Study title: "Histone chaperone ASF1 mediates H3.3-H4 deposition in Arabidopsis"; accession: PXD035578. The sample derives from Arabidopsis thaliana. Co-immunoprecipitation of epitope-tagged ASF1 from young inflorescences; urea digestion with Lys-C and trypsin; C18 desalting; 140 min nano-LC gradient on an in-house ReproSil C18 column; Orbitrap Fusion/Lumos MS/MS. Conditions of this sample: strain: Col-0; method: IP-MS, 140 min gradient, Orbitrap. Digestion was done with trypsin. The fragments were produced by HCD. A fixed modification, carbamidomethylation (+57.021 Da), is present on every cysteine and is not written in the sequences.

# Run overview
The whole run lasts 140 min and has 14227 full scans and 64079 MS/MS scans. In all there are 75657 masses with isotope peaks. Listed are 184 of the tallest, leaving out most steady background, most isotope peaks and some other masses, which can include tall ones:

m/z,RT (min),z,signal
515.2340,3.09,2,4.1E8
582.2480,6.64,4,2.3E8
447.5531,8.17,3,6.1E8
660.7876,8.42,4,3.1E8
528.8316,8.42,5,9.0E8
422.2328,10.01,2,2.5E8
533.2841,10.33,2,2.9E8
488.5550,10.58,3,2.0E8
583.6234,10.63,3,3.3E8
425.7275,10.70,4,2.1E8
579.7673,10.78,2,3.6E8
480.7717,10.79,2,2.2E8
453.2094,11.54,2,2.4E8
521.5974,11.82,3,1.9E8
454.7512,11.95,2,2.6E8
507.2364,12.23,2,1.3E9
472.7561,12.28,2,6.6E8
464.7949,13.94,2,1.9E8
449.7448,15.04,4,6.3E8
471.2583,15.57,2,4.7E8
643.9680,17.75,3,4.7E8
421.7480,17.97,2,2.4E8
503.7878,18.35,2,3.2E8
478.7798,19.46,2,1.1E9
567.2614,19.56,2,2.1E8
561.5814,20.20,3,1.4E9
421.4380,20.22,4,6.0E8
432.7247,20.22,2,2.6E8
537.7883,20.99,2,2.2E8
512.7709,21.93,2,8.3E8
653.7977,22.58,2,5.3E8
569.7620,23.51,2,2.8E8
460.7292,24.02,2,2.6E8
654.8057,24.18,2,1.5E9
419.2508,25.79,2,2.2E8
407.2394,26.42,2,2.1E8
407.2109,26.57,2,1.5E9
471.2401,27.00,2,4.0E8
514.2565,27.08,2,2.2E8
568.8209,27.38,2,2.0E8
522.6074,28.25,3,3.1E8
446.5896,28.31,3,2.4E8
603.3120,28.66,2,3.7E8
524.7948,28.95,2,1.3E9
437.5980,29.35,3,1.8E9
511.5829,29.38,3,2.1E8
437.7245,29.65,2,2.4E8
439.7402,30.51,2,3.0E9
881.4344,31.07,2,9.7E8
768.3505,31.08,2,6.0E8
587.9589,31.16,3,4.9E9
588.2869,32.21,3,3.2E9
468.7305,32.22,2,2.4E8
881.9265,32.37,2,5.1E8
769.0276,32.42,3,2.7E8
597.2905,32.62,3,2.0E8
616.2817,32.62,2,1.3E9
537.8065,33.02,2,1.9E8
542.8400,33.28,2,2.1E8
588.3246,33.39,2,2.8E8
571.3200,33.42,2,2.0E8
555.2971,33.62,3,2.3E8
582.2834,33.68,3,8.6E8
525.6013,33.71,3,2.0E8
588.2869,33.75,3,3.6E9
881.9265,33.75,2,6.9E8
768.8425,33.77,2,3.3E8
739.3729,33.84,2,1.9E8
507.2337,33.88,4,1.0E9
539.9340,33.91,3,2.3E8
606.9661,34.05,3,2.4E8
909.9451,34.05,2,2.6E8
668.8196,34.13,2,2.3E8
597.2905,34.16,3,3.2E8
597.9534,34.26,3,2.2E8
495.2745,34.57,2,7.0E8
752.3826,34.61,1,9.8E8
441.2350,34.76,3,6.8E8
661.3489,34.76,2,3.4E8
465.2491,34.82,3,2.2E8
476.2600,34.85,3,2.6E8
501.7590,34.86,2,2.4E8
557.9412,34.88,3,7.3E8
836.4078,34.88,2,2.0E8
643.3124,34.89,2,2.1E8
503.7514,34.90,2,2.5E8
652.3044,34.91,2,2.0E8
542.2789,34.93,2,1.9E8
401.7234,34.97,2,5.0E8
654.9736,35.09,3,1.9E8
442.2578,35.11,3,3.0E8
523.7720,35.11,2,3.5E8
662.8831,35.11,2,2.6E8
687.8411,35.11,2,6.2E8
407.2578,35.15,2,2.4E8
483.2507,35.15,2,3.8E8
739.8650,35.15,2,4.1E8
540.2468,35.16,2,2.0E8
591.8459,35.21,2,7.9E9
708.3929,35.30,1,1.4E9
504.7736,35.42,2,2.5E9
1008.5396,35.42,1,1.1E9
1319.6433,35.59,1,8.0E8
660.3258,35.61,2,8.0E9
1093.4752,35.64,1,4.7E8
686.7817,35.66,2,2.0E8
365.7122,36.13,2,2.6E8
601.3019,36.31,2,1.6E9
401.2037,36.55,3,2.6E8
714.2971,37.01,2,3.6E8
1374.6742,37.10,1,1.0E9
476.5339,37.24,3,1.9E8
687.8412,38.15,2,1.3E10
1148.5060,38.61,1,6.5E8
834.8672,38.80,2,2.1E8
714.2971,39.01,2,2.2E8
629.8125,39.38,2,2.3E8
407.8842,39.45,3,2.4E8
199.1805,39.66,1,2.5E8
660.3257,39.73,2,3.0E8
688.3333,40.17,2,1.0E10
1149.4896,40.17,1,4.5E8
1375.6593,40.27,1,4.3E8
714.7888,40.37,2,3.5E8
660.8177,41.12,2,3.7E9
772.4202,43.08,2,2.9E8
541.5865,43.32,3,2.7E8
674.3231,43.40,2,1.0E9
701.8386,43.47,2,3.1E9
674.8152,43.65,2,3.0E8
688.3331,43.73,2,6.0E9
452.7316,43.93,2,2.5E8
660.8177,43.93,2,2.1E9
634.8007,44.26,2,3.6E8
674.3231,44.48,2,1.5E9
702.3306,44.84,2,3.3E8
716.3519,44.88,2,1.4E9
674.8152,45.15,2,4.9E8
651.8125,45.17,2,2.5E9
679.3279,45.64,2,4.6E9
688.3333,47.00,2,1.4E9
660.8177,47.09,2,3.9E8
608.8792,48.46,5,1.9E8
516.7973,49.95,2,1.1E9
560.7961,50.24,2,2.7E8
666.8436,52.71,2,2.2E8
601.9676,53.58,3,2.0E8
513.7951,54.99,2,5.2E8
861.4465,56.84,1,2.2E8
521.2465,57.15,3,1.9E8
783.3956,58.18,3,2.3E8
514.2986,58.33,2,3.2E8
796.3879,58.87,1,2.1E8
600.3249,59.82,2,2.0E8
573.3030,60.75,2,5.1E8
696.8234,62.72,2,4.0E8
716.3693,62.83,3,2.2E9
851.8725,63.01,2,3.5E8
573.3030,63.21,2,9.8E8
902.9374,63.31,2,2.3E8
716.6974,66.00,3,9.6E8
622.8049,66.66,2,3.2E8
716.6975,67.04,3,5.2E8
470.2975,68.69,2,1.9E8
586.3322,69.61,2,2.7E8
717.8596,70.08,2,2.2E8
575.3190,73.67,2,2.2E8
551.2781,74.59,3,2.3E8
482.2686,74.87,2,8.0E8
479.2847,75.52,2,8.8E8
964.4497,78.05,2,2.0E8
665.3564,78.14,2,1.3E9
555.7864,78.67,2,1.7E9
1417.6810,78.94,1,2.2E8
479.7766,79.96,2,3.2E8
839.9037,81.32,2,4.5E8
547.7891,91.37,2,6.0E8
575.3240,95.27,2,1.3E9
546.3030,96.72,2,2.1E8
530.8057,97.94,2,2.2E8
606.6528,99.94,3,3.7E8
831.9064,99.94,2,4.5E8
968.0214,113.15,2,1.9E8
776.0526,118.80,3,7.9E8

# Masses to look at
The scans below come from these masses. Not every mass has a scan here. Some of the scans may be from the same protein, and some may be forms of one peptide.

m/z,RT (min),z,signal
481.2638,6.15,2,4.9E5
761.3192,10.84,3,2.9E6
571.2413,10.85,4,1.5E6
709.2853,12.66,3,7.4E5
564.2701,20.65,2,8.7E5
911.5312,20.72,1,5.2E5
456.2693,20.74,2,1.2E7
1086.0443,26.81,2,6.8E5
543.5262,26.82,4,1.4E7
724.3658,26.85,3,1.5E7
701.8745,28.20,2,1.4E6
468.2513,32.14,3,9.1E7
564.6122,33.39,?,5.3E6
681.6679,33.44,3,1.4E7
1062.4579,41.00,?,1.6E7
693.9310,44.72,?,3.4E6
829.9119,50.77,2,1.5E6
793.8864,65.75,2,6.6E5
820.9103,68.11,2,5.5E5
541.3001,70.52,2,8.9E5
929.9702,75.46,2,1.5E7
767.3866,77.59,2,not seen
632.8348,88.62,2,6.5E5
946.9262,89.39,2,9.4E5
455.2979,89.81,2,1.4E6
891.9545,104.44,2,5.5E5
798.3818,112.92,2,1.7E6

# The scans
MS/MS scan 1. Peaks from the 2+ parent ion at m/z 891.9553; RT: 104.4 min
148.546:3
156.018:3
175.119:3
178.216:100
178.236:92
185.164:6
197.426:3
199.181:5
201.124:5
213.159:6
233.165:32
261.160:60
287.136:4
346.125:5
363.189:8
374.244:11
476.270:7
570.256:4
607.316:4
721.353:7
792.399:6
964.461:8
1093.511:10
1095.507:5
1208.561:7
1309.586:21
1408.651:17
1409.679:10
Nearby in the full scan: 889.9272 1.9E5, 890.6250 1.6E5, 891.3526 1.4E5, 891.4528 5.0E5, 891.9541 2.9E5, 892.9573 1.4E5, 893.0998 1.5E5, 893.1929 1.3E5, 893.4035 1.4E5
Sequence: no reliable match

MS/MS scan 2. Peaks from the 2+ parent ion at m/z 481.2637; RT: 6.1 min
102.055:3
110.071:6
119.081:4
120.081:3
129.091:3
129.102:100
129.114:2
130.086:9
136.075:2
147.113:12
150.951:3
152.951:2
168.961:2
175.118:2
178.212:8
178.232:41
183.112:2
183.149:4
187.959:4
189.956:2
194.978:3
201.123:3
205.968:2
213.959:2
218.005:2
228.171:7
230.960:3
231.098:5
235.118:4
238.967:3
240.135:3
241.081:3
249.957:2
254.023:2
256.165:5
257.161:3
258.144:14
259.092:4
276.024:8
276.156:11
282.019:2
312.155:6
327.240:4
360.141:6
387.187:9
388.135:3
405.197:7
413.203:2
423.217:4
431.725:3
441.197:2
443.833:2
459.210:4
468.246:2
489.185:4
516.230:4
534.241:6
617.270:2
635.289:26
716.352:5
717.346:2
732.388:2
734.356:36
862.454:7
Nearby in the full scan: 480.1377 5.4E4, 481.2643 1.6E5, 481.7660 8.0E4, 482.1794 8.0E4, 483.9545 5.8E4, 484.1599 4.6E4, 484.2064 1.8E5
Sequence: VKVTEEEK, probability 99%
From: Srp40 C-terminal domain-containing protein (At5g57120, A0A178UMD7)
Annotated peaks: 147.113 -> y1 | 276.156 -> y2 | 405.197 -> y3 | 534.241 -> y4 | 635.289 -> y5 | 734.356 -> y6 | 862.454 -> y7 | 431.725 -> y7(2+) | 228.171 -> b2 | 327.240 -> b3 | 129.102 -> y1-18 | 130.086 -> y1-17 | 258.144 -> y2-18 | 387.187 -> y3-18 | 516.230 -> y4-18 | 617.270 -> y5-18 | 716.352 -> y6-18 | 423.217 -> y7-17(2+) | 360.141 -> internal TEE | 388.135 -> internal EEE | 459.210 -> internal VTEE | 489.185 -> internal TEEE | 102.055 -> immonium E

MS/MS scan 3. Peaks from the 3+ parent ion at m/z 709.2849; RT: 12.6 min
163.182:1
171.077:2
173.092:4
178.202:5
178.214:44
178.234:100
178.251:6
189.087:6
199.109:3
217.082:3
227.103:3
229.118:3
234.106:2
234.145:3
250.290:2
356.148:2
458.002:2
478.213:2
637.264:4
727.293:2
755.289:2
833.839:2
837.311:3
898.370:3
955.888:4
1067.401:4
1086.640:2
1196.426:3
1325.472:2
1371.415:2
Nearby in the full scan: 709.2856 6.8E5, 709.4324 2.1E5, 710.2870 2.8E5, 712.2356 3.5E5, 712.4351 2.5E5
Sequence: SEPEETKEETEDDDEESK, probability 90%
From: Srp40 C-terminal domain-containing protein (At5g57120, A0A178UMD7)
Annotated peaks: 234.145 -> y2 | 837.311 -> y7 | 1067.401 -> y9 | 727.293 -> y12(2+) | 637.264 -> y16(3+) | 217.082 -> b2 | 173.092 -> y3-18(2+) | 189.087 -> a2

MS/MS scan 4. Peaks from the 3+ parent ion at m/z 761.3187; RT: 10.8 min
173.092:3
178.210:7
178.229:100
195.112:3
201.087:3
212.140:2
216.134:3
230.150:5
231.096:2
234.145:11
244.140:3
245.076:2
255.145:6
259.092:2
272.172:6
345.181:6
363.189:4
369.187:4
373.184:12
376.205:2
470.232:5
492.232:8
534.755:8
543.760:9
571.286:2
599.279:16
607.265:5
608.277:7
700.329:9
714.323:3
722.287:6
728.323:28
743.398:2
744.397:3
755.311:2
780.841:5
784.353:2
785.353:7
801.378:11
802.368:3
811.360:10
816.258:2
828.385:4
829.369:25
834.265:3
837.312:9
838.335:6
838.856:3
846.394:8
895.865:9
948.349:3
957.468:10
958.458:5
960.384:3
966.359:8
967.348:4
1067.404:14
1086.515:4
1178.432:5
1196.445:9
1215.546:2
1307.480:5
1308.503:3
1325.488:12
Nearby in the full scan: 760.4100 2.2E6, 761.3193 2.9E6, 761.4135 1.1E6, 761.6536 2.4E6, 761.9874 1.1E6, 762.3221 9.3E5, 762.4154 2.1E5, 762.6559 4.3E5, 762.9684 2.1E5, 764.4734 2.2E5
Relative to scan 3, the neutral mass is about 156.10 Da heavier. Recurring here: scan 3's y2, y7 and y9. Moved by the same mass: that scan's b2 to 373.184 (b3 here).
Sequence: RSEPEETKEETEDDDEESK, probability 99%
From: Srp40 C-terminal domain-containing protein (At5g57120, A0A178UMD7)
Annotated peaks: 234.145 -> y2 | 363.189 -> y3 | 492.232 -> y4 | 607.265 -> y5 | 722.287 -> y6 | 837.312 -> y7 | 966.359 -> y8 | 1067.404 -> y9 | 1196.445 -> y10 | 1325.488 -> y11 | 244.140 -> b2 | 373.184 -> b3 | 470.232 -> b4 | 599.279 -> b5 | 728.323 -> b6 | 829.369 -> b7 | 957.468 -> b8 | 1086.515 -> b9 | 543.760 -> b9(2+) | 1215.546 -> b10 | 608.277 -> b10(2+) | 780.841 -> b13(2+) | 895.865 -> b15(2+) | 960.384 -> b16(2+) | 216.134 -> y2-18 | 345.181 -> y3-18 | 173.092 -> y3-18(2+) | 948.349 -> y8-18 | 1178.432 -> y10-18 | 1307.480 -> y11-18 | 811.360 -> b7-18 | 534.755 -> b9-18(2+) | 714.323 -> b12-18(2+) | 571.286 -> a5 | 700.329 -> a6 | 801.378 -> a7 | 755.311 -> precursor-18(3+) | 212.140 -> internal TK-18 | 230.150 -> internal TK | 231.096 -> internal ET | 245.076 -> internal ED | 259.092 -> internal EE

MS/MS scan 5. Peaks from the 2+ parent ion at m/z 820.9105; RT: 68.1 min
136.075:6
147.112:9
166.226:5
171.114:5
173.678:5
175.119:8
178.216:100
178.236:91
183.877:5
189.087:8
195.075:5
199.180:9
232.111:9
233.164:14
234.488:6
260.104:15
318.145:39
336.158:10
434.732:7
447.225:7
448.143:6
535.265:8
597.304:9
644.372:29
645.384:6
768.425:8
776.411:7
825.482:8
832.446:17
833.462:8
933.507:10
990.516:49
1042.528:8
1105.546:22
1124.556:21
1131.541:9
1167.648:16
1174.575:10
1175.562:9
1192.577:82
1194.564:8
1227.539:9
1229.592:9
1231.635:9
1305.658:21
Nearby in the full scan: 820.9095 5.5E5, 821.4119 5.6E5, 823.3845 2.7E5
Sequence: TSFISDGTSTPLSTAR, probability 99%
From: Kinesin-like protein KIN-7E (KIN7E, F4IGL2)
Annotated peaks: 175.119 -> y1 | 644.372 -> y6 | 832.446 -> y8 | 933.507 -> y9 | 990.516 -> y10 | 1105.546 -> y11 | 1192.577 -> y12 | 1305.658 -> y13 | 189.087 -> b2 | 336.158 -> b3 | 1174.575 -> y12-18 | 1175.562 -> y12-17 | 318.145 -> b3-18

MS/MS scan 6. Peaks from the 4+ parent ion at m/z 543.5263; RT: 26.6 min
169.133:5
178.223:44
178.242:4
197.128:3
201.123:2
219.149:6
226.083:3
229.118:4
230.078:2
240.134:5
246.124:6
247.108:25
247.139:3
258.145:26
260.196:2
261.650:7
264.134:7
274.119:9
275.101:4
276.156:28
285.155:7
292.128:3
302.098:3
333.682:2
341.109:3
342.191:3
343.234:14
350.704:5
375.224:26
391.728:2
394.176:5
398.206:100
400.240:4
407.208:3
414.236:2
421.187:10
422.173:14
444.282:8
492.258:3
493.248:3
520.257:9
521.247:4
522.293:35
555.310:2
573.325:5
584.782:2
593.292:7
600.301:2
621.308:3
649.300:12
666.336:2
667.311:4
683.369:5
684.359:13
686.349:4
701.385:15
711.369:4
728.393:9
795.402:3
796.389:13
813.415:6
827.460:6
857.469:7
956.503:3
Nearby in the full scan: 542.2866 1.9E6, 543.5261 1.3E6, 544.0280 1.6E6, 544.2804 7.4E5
Sequence: KKEENVVENDEGVQETPVK, probability 99%
From: Srp40 C-terminal domain-containing protein (At5g57120, A0A178UMD7)
Annotated peaks: 343.234 -> y3 | 444.282 -> y4 | 573.325 -> y5 | 701.385 -> y6 | 857.469 -> y8 | 258.145 -> b4(2+) | 728.393 -> b6 | 827.460 -> b7 | 414.236 -> b7(2+) | 956.503 -> b8 | 593.292 -> b10(2+) | 555.310 -> y5-18 | 683.369 -> y6-18 | 684.359 -> y6-17 | 342.191 -> y6-18(2+) | 391.728 -> y7-18(2+) | 711.369 -> b6-17 | 584.782 -> b10-17(2+) | 649.300 -> b11-17(2+) | 285.155 -> internal GVQ | 302.098 -> internal DEG

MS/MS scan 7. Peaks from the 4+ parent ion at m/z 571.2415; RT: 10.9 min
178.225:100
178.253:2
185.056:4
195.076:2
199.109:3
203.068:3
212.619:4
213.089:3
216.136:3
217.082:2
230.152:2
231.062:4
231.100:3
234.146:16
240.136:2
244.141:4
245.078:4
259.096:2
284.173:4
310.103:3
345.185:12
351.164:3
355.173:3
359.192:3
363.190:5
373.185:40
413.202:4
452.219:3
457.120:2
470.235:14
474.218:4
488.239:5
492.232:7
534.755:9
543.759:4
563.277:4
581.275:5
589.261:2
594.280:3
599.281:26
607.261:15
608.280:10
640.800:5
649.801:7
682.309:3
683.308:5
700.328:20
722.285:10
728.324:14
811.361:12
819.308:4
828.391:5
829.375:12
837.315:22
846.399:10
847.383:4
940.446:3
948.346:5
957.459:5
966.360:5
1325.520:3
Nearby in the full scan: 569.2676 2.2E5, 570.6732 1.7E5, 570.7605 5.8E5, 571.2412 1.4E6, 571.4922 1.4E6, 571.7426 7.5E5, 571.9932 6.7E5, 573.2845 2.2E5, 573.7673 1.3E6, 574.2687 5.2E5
Same neutral mass as scan 4, in a different charge state and at about the same time. Shared peaks include that scan's b10(2+), y2, y3, y4, y5, y6, y7 and y8.
Sequence: RSEPEETKEETEDDDEESK, probability 99%
From: Srp40 C-terminal domain-containing protein (At5g57120, A0A178UMD7)
Annotated peaks: 234.146 -> y2 | 363.190 -> y3 | 492.232 -> y4 | 607.261 -> y5 | 722.285 -> y6 | 837.315 -> y7 | 966.360 -> y8 | 244.141 -> b2 | 373.185 -> b3 | 470.235 -> b4 | 599.281 -> b5 | 728.324 -> b6 | 829.375 -> b7 | 957.459 -> b8 | 543.759 -> b9(2+) | 608.280 -> b10(2+) | 216.136 -> y2-18 | 474.218 -> y4-18 | 819.308 -> y7-18 | 948.346 -> y8-18 | 355.173 -> b3-18 | 581.275 -> b5-18 | 811.361 -> b7-18 | 940.446 -> b8-17 | 534.755 -> b9-18(2+) | 649.801 -> b11-18(2+) | 345.185 -> a3 | 700.328 -> a6 | 203.068 -> internal DD-28 | 213.089 -> internal ET-18 | 217.082 -> internal SE | 230.152 -> internal TK | 231.062 -> internal DD | 231.100 -> internal ET | 245.078 -> internal ED | 359.192 -> internal ETK | 488.239 -> internal EETK

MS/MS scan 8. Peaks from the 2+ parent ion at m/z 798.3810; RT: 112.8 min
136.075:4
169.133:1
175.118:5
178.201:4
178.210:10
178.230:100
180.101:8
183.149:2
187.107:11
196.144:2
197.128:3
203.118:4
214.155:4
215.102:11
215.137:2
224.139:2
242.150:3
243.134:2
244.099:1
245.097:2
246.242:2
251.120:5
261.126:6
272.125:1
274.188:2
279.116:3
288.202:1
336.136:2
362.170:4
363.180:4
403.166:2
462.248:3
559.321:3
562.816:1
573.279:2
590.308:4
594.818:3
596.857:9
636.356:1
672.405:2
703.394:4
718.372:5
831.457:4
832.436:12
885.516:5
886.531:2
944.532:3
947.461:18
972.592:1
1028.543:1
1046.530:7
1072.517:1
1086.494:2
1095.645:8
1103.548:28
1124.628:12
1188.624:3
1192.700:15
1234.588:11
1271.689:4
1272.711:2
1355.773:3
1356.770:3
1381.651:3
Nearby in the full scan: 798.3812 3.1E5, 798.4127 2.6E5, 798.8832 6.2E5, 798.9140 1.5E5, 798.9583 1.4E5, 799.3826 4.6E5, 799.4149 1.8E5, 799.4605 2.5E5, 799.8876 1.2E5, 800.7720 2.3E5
Sequence: no confident match
A peptide near this m/z would explain some peaks: QIYPPINVLPSLSR (2+), giving 175.118 -> y1 | 242.150 -> b2 | 559.321 -> y5 | 672.405 -> y6 | 885.516 -> y8 | 1095.645 -> y10 | 1192.700 -> y11 | 1355.773 -> y12

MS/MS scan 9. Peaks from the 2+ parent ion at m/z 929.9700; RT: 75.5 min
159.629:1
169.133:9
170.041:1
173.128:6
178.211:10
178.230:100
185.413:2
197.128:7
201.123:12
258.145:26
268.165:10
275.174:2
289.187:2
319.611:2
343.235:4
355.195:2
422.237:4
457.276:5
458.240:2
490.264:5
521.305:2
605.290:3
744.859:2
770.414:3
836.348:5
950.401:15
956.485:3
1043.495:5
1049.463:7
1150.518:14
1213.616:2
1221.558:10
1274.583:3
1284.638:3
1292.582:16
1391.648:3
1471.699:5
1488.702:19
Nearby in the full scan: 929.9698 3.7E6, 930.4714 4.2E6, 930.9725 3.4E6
Sequence: SLGLPVAATVNCADNTGAK, probability 99%
From: Large ribosomal subunit protein uL14x/uL14z/uL14y (RPL23A, P49690)
Annotated peaks: 275.174 -> y3 | 490.264 -> y5 | 605.290 -> y6 | 836.348 -> y8 | 950.401 -> y9 | 1049.463 -> y10 | 1150.518 -> y11 | 1221.558 -> y12 | 1292.582 -> y13 | 1391.648 -> y14 | 1488.702 -> y15 | 744.859 -> y15(2+) | 201.123 -> b2 | 258.145 -> b3 | 1274.583 -> y13-18 | 1471.699 -> y15-17 | 173.128 -> a2 | 169.133 -> internal PV-28 | 197.128 -> internal PV | 268.165 -> internal GLP

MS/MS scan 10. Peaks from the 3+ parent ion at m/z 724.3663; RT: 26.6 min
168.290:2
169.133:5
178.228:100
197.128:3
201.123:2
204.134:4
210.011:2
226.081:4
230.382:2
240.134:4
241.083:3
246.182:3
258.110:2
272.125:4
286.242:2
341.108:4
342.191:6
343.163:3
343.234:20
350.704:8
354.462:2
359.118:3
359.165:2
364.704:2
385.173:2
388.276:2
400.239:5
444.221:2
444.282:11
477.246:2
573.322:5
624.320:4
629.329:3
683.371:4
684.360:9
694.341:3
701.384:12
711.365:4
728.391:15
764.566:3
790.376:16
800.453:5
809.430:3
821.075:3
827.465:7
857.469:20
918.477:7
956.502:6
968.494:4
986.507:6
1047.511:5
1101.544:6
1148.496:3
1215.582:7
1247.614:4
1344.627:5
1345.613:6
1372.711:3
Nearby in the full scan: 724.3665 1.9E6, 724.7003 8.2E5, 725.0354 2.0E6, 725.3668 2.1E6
Same neutral mass as scan 6, at another charge and at about the same time. Recurring here: scan 6's b6, b7, b8, y3, y4, y5, y6 and y8.
Sequence: KKEENVVENDEGVQETPVK, probability 99%
From: Srp40 C-terminal domain-containing protein (At5g57120, A0A178UMD7)
Annotated peaks: 246.182 -> y2 | 343.234 -> y3 | 444.282 -> y4 | 573.322 -> y5 | 701.384 -> y6 | 800.453 -> y7 | 857.469 -> y8 | 986.507 -> y9 | 1101.544 -> y10 | 1215.582 -> y11 | 1344.627 -> y12 | 629.329 -> b5 | 728.391 -> b6 | 364.704 -> b6(2+) | 827.465 -> b7 | 956.502 -> b8 | 683.371 -> y6-18 | 684.360 -> y6-17 | 342.191 -> y6-18(2+) | 968.494 -> y9-18 | 711.365 -> b6-17 | 169.133 -> internal PV-28 | 197.128 -> internal PV | 258.110 -> internal QE | 341.108 -> internal END-18 | 343.163 -> internal ENV | 359.118 -> internal END

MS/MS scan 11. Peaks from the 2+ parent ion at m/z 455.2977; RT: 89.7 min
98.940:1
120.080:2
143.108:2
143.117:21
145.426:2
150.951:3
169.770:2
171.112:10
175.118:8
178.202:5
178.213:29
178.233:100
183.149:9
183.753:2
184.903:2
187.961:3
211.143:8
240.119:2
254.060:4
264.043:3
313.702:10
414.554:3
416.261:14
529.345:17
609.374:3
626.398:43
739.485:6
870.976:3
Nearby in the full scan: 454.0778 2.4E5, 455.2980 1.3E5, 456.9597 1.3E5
Sequence: GILPLLQR, probability 99%
From: Probable beta-1,4-xylosyltransferase IRX10L (IRX10L, Q940Q8) (or a close relative)
Annotated peaks: 175.118 -> y1 | 416.261 -> y3 | 529.345 -> y4 | 626.398 -> y5 | 313.702 -> y5(2+) | 739.485 -> y6 | 171.112 -> b2 | 609.374 -> y5-17 | 143.117 -> a2 | 183.149 -> internal LP-28 | 211.143 -> internal LP

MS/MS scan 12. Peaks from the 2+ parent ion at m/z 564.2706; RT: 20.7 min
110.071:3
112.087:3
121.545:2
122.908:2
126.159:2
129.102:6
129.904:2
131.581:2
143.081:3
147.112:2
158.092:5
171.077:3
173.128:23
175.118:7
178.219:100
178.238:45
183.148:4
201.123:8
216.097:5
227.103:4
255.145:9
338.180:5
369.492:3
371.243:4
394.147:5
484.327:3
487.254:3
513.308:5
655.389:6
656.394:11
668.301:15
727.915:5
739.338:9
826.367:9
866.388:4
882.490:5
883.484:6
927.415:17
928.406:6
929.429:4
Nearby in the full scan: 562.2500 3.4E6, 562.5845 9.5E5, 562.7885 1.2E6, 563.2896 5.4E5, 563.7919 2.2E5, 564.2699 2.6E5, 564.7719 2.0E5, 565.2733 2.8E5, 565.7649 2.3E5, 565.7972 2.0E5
Sequence: SITSAGGSEYR, probability 99%
From: Structural maintenance of chromosomes protein 1 (SMC1, Q6Q1P4)
Annotated peaks: 175.118 -> y1 | 338.180 -> y2 | 668.301 -> y6 | 739.338 -> y7 | 826.367 -> y8 | 927.415 -> y9 | 201.123 -> b2 | 158.092 -> y1-17 | 173.128 -> a2 | 216.097 -> internal SAG | 112.087 -> immonium R-17

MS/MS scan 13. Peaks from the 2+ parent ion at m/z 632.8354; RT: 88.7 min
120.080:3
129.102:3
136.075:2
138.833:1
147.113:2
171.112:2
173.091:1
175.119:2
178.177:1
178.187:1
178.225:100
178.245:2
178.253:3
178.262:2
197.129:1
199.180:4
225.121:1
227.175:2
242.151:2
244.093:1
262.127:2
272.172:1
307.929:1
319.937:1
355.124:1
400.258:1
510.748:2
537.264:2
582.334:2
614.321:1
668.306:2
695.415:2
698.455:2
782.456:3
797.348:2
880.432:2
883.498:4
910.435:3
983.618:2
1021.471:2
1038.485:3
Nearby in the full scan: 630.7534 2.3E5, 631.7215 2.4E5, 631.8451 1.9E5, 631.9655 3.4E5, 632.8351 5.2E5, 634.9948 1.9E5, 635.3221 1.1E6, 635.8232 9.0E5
Sequence: ILQLEMENFK, probability 90%
From: Structural maintenance of chromosomes protein 1 (SMC1, Q6Q1P4)
Annotated peaks: 147.113 -> y1 | 537.264 -> y4 | 668.306 -> y5 | 797.348 -> y6 | 910.435 -> y7 | 1038.485 -> y8 | 227.175 -> b2 | 129.102 -> y1-18 | 1021.471 -> y8-17 | 510.748 -> y8-18(2+) | 199.180 -> a2 | 120.080 -> immonium F

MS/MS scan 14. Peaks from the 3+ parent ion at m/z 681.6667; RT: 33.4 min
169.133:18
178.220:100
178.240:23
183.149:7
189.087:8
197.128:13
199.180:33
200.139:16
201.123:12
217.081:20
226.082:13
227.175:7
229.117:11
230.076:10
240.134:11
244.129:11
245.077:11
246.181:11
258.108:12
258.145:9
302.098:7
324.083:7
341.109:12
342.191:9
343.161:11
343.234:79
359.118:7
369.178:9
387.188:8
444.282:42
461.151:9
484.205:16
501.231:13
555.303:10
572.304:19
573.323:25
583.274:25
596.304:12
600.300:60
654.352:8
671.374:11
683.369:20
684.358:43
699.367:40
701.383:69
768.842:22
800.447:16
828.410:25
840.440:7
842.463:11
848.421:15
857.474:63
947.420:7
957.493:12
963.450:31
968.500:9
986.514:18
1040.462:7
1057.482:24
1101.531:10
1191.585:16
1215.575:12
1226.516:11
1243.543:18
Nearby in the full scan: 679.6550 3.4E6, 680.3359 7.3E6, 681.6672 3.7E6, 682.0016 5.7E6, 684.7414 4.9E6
Relative to scan 6, the neutral mass is about 128.10 Da lighter. Recurring here: scan 6's y3, y4, y5, y6 and y8. Moved by the same mass: that scan's b6 to 600.300 (b5 here), b7 to 699.367 (b6 here), b8 to 828.410 (b7 here).
Sequence: KEENVVENDEGVQETPVK, probability 99%
From: Srp40 C-terminal domain-containing protein (At5g57120, A0A178UMD7)
Annotated peaks: 246.181 -> y2 | 343.234 -> y3 | 444.282 -> y4 | 573.323 -> y5 | 701.383 -> y6 | 800.447 -> y7 | 857.474 -> y8 | 986.514 -> y9 | 1215.575 -> y11 | 258.145 -> b2 | 387.188 -> b3 | 501.231 -> b4 | 600.300 -> b5 | 699.367 -> b6 | 828.410 -> b7 | 1057.482 -> b9 | 1243.543 -> b11 | 683.369 -> y6-18 | 684.358 -> y6-17 | 342.191 -> y6-18(2+) | 840.440 -> y8-17 | 968.500 -> y9-18 | 240.134 -> b2-18 | 369.178 -> b3-18 | 484.205 -> b4-17 | 583.274 -> b5-17 | 1040.462 -> b9-17 | 1226.516 -> b11-17 | 572.304 -> a5 | 671.374 -> a6 | 169.133 -> internal PV-28 | 197.128 -> internal PV | 201.123 -> internal VE-28 | 217.081 -> internal DE-28 | 229.117 -> internal VE | 230.076 -> internal ND | 245.077 -> internal DE | 258.108 -> internal QE | 302.098 -> internal DEG | 341.109 -> internal END-18 | 343.161 -> internal ENV | 359.118 -> internal END

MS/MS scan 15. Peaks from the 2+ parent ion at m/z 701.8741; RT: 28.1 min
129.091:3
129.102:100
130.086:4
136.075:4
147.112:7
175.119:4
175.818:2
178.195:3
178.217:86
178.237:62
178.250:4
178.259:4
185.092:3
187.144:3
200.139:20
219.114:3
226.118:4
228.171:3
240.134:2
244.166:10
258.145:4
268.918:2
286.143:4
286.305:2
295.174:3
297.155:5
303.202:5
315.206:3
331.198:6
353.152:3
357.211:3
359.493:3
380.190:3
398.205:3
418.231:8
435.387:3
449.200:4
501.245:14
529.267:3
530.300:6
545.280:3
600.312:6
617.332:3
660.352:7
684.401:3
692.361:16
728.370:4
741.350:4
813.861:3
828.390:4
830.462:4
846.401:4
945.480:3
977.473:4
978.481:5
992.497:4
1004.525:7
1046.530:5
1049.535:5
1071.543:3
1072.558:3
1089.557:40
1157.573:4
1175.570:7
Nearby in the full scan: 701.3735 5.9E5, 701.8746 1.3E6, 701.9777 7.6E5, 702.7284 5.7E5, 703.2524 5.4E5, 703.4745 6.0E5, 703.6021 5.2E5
Sequence: VKETDAVIEDGVK, probability 90%
From: Srp40 C-terminal domain-containing protein (At5g57120, A0A178UMD7)
Annotated peaks: 147.112 -> y1 | 303.202 -> y3 | 418.231 -> y4 | 660.352 -> y6 | 830.462 -> y8 | 945.480 -> y9 | 1046.530 -> y10 | 1175.570 -> y11 | 228.171 -> b2 | 357.211 -> b3 | 1157.573 -> b11 | 129.102 -> y1-18 | 130.086 -> y1-17 | 529.267 -> y5-18

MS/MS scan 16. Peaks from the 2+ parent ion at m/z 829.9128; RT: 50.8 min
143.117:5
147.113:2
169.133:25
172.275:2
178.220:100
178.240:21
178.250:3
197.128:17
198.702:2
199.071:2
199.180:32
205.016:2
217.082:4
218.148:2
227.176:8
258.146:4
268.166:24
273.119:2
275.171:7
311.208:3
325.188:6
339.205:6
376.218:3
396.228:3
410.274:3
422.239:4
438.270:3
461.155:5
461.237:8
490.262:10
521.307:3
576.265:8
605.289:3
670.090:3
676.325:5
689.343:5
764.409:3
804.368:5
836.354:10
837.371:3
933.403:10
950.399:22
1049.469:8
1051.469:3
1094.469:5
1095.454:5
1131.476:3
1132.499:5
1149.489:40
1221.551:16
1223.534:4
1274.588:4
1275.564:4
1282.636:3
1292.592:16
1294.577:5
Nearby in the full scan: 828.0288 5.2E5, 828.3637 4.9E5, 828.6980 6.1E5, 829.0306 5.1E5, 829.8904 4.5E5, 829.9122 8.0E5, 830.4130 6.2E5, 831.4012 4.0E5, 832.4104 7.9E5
Relative to scan 9, this peptide measures about 200.11 Da lighter. Recurring here: that scan's y3, y5, y6, y8, y9, y10, y12 and y13.
Sequence: GLPVAATVNCADNTGAK, probability 99%
From: Large ribosomal subunit protein uL14x/uL14z/uL14y (RPL23A, P49690)
Annotated peaks: 147.113 -> y1 | 218.148 -> y2 | 275.171 -> y3 | 376.218 -> y4 | 490.262 -> y5 | 605.289 -> y6 | 676.325 -> y7 | 836.354 -> y8 | 950.399 -> y9 | 1049.469 -> y10 | 1221.551 -> y12 | 1292.592 -> y13 | 268.166 -> b3 | 438.270 -> b5 | 258.146 -> y3-17 | 1132.499 -> y11-18 | 1274.588 -> y13-18 | 1275.564 -> y13-17 | 143.117 -> a2 | 410.274 -> a5 | 273.119 -> internal NTG | 339.205 -> internal PVAA

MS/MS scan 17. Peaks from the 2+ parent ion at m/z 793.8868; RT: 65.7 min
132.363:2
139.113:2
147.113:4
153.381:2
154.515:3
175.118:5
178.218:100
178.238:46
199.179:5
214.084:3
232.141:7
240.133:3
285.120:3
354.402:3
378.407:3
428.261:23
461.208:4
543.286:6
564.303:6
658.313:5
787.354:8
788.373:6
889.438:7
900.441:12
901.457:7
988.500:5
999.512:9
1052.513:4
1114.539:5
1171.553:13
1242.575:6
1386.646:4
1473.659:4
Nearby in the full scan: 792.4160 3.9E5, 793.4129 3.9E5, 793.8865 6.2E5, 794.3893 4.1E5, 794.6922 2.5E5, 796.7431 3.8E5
Sequence: ISGSAGDVLEDDPVGR, probability 99%
From: Probable beta-1,4-xylosyltransferase IRX10L (IRX10L, Q940Q8)
Annotated peaks: 175.118 -> y1 | 232.141 -> y2 | 428.261 -> y4 | 543.286 -> y5 | 658.313 -> y6 | 787.354 -> y7 | 900.441 -> y8 | 999.512 -> y9 | 1114.539 -> y10 | 1171.553 -> y11 | 1242.575 -> y12 | 1386.646 -> y14 | 1473.659 -> y15 | 240.133 -> b3-18

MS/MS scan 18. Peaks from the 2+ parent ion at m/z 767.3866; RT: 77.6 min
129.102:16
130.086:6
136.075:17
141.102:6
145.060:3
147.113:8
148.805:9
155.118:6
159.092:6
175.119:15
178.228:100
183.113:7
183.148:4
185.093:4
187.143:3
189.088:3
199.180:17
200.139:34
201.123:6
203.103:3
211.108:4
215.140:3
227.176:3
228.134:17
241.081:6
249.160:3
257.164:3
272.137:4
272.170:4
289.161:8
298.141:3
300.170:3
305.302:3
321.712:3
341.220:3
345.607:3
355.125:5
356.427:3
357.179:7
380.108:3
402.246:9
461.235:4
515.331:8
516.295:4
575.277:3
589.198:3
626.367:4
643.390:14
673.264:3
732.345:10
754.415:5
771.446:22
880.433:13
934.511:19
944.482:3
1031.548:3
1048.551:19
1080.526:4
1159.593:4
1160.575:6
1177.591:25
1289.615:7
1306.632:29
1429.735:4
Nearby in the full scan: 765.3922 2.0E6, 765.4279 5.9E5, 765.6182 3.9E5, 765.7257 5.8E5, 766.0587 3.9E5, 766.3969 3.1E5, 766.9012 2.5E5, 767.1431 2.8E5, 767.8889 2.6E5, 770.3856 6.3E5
Sequence: NLEENYQQLINR, probability 99%
From: Structural maintenance of chromosomes protein 1 (SMC1, Q6Q1P4)
Annotated peaks: 175.119 -> y1 | 289.161 -> y2 | 402.246 -> y3 | 515.331 -> y4 | 643.390 -> y5 | 771.446 -> y6 | 934.511 -> y7 | 1048.551 -> y8 | 1177.591 -> y9 | 1306.632 -> y10 | 228.134 -> b2 | 357.179 -> b3 | 272.137 -> y2-17 | 626.367 -> y5-17 | 754.415 -> y6-17 | 1159.593 -> y9-18 | 1160.575 -> y9-17 | 1289.615 -> y10-17 | 211.108 -> b2-17 | 200.139 -> a2 | 199.180 -> internal LI-28 | 227.176 -> internal LI | 341.220 -> internal LIN | 136.075 -> immonium Y

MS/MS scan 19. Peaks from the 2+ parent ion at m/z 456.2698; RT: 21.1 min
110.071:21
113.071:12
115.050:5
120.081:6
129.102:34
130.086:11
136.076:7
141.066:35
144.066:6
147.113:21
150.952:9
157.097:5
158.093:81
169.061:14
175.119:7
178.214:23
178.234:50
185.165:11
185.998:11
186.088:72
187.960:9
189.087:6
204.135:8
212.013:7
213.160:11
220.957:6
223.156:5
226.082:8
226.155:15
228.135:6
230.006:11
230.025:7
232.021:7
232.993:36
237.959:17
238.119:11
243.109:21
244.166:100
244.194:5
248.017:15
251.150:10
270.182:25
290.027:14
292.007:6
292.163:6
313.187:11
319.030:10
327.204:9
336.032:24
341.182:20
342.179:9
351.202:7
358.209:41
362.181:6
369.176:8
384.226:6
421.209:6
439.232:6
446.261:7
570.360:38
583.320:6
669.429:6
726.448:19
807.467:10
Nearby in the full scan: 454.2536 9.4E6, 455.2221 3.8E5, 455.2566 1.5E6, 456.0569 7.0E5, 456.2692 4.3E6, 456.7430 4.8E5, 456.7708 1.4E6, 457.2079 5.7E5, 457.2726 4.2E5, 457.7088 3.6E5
Sequence: NAGVIVNPK, probability 99%
From: Large ribosomal subunit protein uL14x/uL14z/uL14y (RPL23A, P49690)
Annotated peaks: 147.113 -> y1 | 244.166 -> y2 | 358.209 -> y3 | 570.360 -> y5 | 669.429 -> y6 | 726.448 -> y7 | 186.088 -> b2 | 243.109 -> b3 | 342.179 -> b4 | 129.102 -> y1-18 | 130.086 -> y1-17 | 226.155 -> y2-18 | 341.182 -> y3-17 | 169.061 -> b2-17 | 226.082 -> b3-17 | 158.093 -> a2 | 157.097 -> internal GV | 185.165 -> internal VI-28 | 213.160 -> internal VI | 228.135 -> internal AGV | 270.182 -> internal GVI | 327.204 -> internal IVN

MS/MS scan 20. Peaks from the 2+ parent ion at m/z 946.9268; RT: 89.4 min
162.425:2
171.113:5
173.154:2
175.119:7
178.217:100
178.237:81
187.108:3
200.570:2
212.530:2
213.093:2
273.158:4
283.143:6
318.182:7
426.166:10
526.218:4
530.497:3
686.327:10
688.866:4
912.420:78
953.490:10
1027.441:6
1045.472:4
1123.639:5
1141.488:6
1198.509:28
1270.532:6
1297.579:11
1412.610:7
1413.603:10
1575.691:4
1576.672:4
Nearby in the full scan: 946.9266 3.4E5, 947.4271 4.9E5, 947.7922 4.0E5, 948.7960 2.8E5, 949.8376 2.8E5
Sequence: GLFYDVGNDPEGGYYAR, probability 99%
From: Probable beta-1,4-xylosyltransferase IRX10L (IRX10L, Q940Q8)
Annotated peaks: 175.119 -> y1 | 686.327 -> y6 | 912.420 -> y8 | 1027.441 -> y9 | 1141.488 -> y10 | 1198.509 -> y11 | 1297.579 -> y12 | 1412.610 -> y13 | 171.113 -> b2 | 318.182 -> b3 | 426.166 -> internal FYD | 1413.603 -> y13 isotope

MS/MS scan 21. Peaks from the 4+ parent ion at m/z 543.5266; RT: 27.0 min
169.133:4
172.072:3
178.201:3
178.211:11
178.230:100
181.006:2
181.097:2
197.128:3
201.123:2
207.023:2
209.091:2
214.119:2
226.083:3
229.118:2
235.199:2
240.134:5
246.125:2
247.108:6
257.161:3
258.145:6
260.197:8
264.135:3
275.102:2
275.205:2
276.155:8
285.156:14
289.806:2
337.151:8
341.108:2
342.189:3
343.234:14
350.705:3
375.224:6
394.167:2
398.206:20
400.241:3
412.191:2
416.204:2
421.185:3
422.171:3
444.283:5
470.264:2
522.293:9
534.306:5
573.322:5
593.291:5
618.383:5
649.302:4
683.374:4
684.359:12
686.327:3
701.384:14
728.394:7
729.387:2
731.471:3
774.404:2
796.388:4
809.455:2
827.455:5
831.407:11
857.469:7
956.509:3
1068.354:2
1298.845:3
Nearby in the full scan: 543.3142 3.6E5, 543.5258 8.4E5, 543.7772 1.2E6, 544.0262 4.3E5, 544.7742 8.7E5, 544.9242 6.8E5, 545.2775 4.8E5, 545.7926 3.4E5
The same neutral mass as scan 10, at another charge and at about the same time. Recurring here: that scan's b6, b7, b8, y3, y4, y5, y6 and y8.
Sequence: KKEENVVENDEGVQETPVK, probability 99%
From: Srp40 C-terminal domain-containing protein (At5g57120, A0A178UMD7)
Annotated peaks: 343.234 -> y3 | 444.283 -> y4 | 573.322 -> y5 | 701.384 -> y6 | 857.469 -> y8 | 258.145 -> b4(2+) | 728.394 -> b6 | 827.455 -> b7 | 956.509 -> b8 | 593.291 -> b10(2+) | 686.327 -> b12(2+) | 683.374 -> y6-18 | 684.359 -> y6-17 | 342.189 -> y6-18(2+) | 809.455 -> b7-18 | 649.302 -> b11-17(2+) | 285.156 -> internal GVQ

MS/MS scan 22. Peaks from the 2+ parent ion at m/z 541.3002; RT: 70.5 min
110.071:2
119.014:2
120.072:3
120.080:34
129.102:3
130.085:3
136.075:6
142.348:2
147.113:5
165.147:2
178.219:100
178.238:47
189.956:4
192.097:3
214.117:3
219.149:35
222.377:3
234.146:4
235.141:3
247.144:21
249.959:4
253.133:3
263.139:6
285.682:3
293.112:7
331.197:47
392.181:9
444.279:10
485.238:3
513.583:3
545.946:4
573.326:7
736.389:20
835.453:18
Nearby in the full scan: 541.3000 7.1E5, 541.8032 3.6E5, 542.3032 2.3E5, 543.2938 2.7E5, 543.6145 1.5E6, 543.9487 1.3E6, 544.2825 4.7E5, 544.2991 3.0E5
Sequence: VFVYELPSK, probability 99%
From: Probable beta-1,4-xylosyltransferase IRX10L (IRX10L, Q940Q8)
Annotated peaks: 147.113 -> y1 | 234.146 -> y2 | 331.197 -> y3 | 444.279 -> y4 | 573.326 -> y5 | 736.389 -> y6 | 835.453 -> y7 | 247.144 -> b2 | 129.102 -> y1-18 | 130.085 -> y1-17 | 219.149 -> a2 | 263.139 -> internal VY | 293.112 -> internal YE | 392.181 -> internal VYE | 120.080 -> immonium F | 136.075 -> immonium Y

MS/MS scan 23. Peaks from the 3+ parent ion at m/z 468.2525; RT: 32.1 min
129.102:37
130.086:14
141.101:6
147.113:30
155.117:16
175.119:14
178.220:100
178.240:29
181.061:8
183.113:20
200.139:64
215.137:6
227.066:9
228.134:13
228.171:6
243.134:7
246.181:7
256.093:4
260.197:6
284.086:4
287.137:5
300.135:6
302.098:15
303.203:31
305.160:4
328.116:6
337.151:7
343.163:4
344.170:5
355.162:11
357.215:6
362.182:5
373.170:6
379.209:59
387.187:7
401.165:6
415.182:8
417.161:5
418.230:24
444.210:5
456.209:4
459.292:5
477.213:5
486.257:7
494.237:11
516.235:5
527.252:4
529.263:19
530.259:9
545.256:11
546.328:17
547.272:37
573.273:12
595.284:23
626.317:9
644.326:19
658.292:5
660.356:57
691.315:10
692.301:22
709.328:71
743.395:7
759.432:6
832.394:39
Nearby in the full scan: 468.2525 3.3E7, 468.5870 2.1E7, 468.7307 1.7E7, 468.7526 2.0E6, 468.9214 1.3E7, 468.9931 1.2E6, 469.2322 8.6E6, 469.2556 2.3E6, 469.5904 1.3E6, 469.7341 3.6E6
Same neutral mass as scan 15, at another charge, but 4 min later. Shared peaks include scan 15's b2, b3, y1, y3, y4 and y6.
Sequence: VKETDAVIEDGVK, probability 99%
From: Srp40 C-terminal domain-containing protein (At5g57120, A0A178UMD7)
Annotated peaks: 147.113 -> y1 | 246.181 -> y2 | 303.203 -> y3 | 418.230 -> y4 | 547.272 -> y5 | 660.356 -> y6 | 759.432 -> y7 | 228.171 -> b2 | 357.215 -> b3 | 644.326 -> b6 | 743.395 -> b7 | 129.102 -> y1-18 | 130.086 -> y1-17 | 529.263 -> y5-18 | 626.317 -> b6-18 | 284.086 -> internal EDG-18 | 302.098 -> internal EDG | 387.187 -> internal TDAV | 401.165 -> internal EDGV | 415.182 -> internal IEDG | 417.161 -> internal ETDA
Probable second peptide in the scan: NLNTDGFR (2+), giving 175.119 -> y1 | 228.134 -> b2 | 379.209 -> y3 | 494.237 -> y4 | 595.284 -> y5 | 709.328 -> y6

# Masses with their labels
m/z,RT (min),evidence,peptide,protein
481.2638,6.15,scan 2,VKVTEEEK,Srp40 C-terminal domain-containing protein (A0A178UMD7)
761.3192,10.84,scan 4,RSEPEETKEETEDDDEESK,Srp40 C-terminal domain-containing protein (A0A178UMD7)
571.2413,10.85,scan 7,RSEPEETKEETEDDDEESK,Srp40 C-terminal domain-containing protein (A0A178UMD7)
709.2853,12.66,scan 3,SEPEETKEETEDDDEESK,Srp40 C-terminal domain-containing protein (A0A178UMD7)
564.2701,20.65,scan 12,SITSAGGSEYR,SMC1
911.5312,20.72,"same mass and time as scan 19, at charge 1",NAGVIVNPK,RPL23A
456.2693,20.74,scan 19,NAGVIVNPK,RPL23A
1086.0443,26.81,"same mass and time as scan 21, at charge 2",KKEENVVENDEGVQETPVK,Srp40 C-terminal domain-containing protein (A0A178UMD7)
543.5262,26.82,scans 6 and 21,KKEENVVENDEGVQETPVK,Srp40 C-terminal domain-containing protein (A0A178UMD7)
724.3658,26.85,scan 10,KKEENVVENDEGVQETPVK,Srp40 C-terminal domain-containing protein (A0A178UMD7)
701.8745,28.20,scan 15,VKETDAVIEDGVK,Srp40 C-terminal domain-containing protein (A0A178UMD7)
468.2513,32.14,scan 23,VKETDAVIEDGVK,Srp40 C-terminal domain-containing protein (A0A178UMD7)
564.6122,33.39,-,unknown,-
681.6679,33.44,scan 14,KEENVVENDEGVQETPVK,Srp40 C-terminal domain-containing protein (A0A178UMD7)
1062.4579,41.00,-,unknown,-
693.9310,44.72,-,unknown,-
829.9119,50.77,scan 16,GLPVAATVNCADNTGAK,RPL23A
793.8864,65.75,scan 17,ISGSAGDVLEDDPVGR,IRX10L
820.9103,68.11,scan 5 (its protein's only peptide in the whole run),TSFISDGTSTPLSTAR,KIN7E (rests on one peptide)
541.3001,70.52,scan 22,VFVYELPSK,IRX10L
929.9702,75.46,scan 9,SLGLPVAATVNCADNTGAK,RPL23A
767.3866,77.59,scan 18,NLEENYQQLINR,SMC1
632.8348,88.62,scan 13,ILQLEMENFK,SMC1
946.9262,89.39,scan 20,GLFYDVGNDPEGGYYAR,IRX10L
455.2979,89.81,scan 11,GILPLLQR,IRX10L (or a close relative)
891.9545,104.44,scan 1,unknown,-
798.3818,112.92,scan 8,unknown,-

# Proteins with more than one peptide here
- Scans 2, 3, 4, 6, 7, 10, 14, 15, 21 and 23: 6 peptides of Srp40 C-terminal domain-containing protein (At5g57120, A0A178UMD7). These scans cover residues 110-122, 132-139, 179-197 and 200-218 of its 330 residues.
- Scans 9, 16 and 19: 3 peptides of Large ribosomal subunit protein uL14x/uL14z/uL14y (RPL23A, P49690). These scans cover residues 17-35 and 101-109 of its 140 residues.
- Scans 11, 17, 20 and 22: 4 peptides of Probable beta-1,4-xylosyltransferase IRX10L (IRX10L, Q940Q8). These scans cover residues 33-48, 51-59, 172-179 and 229-245 of its 415 residues. 1 of the peptides could also come from a close relative.
- Scans 12, 13 and 18: 3 peptides of Structural maintenance of chromosomes protein 1 (SMC1, Q6Q1P4). These scans cover residues 11-20, 106-116 and 415-426 of its 1218 residues.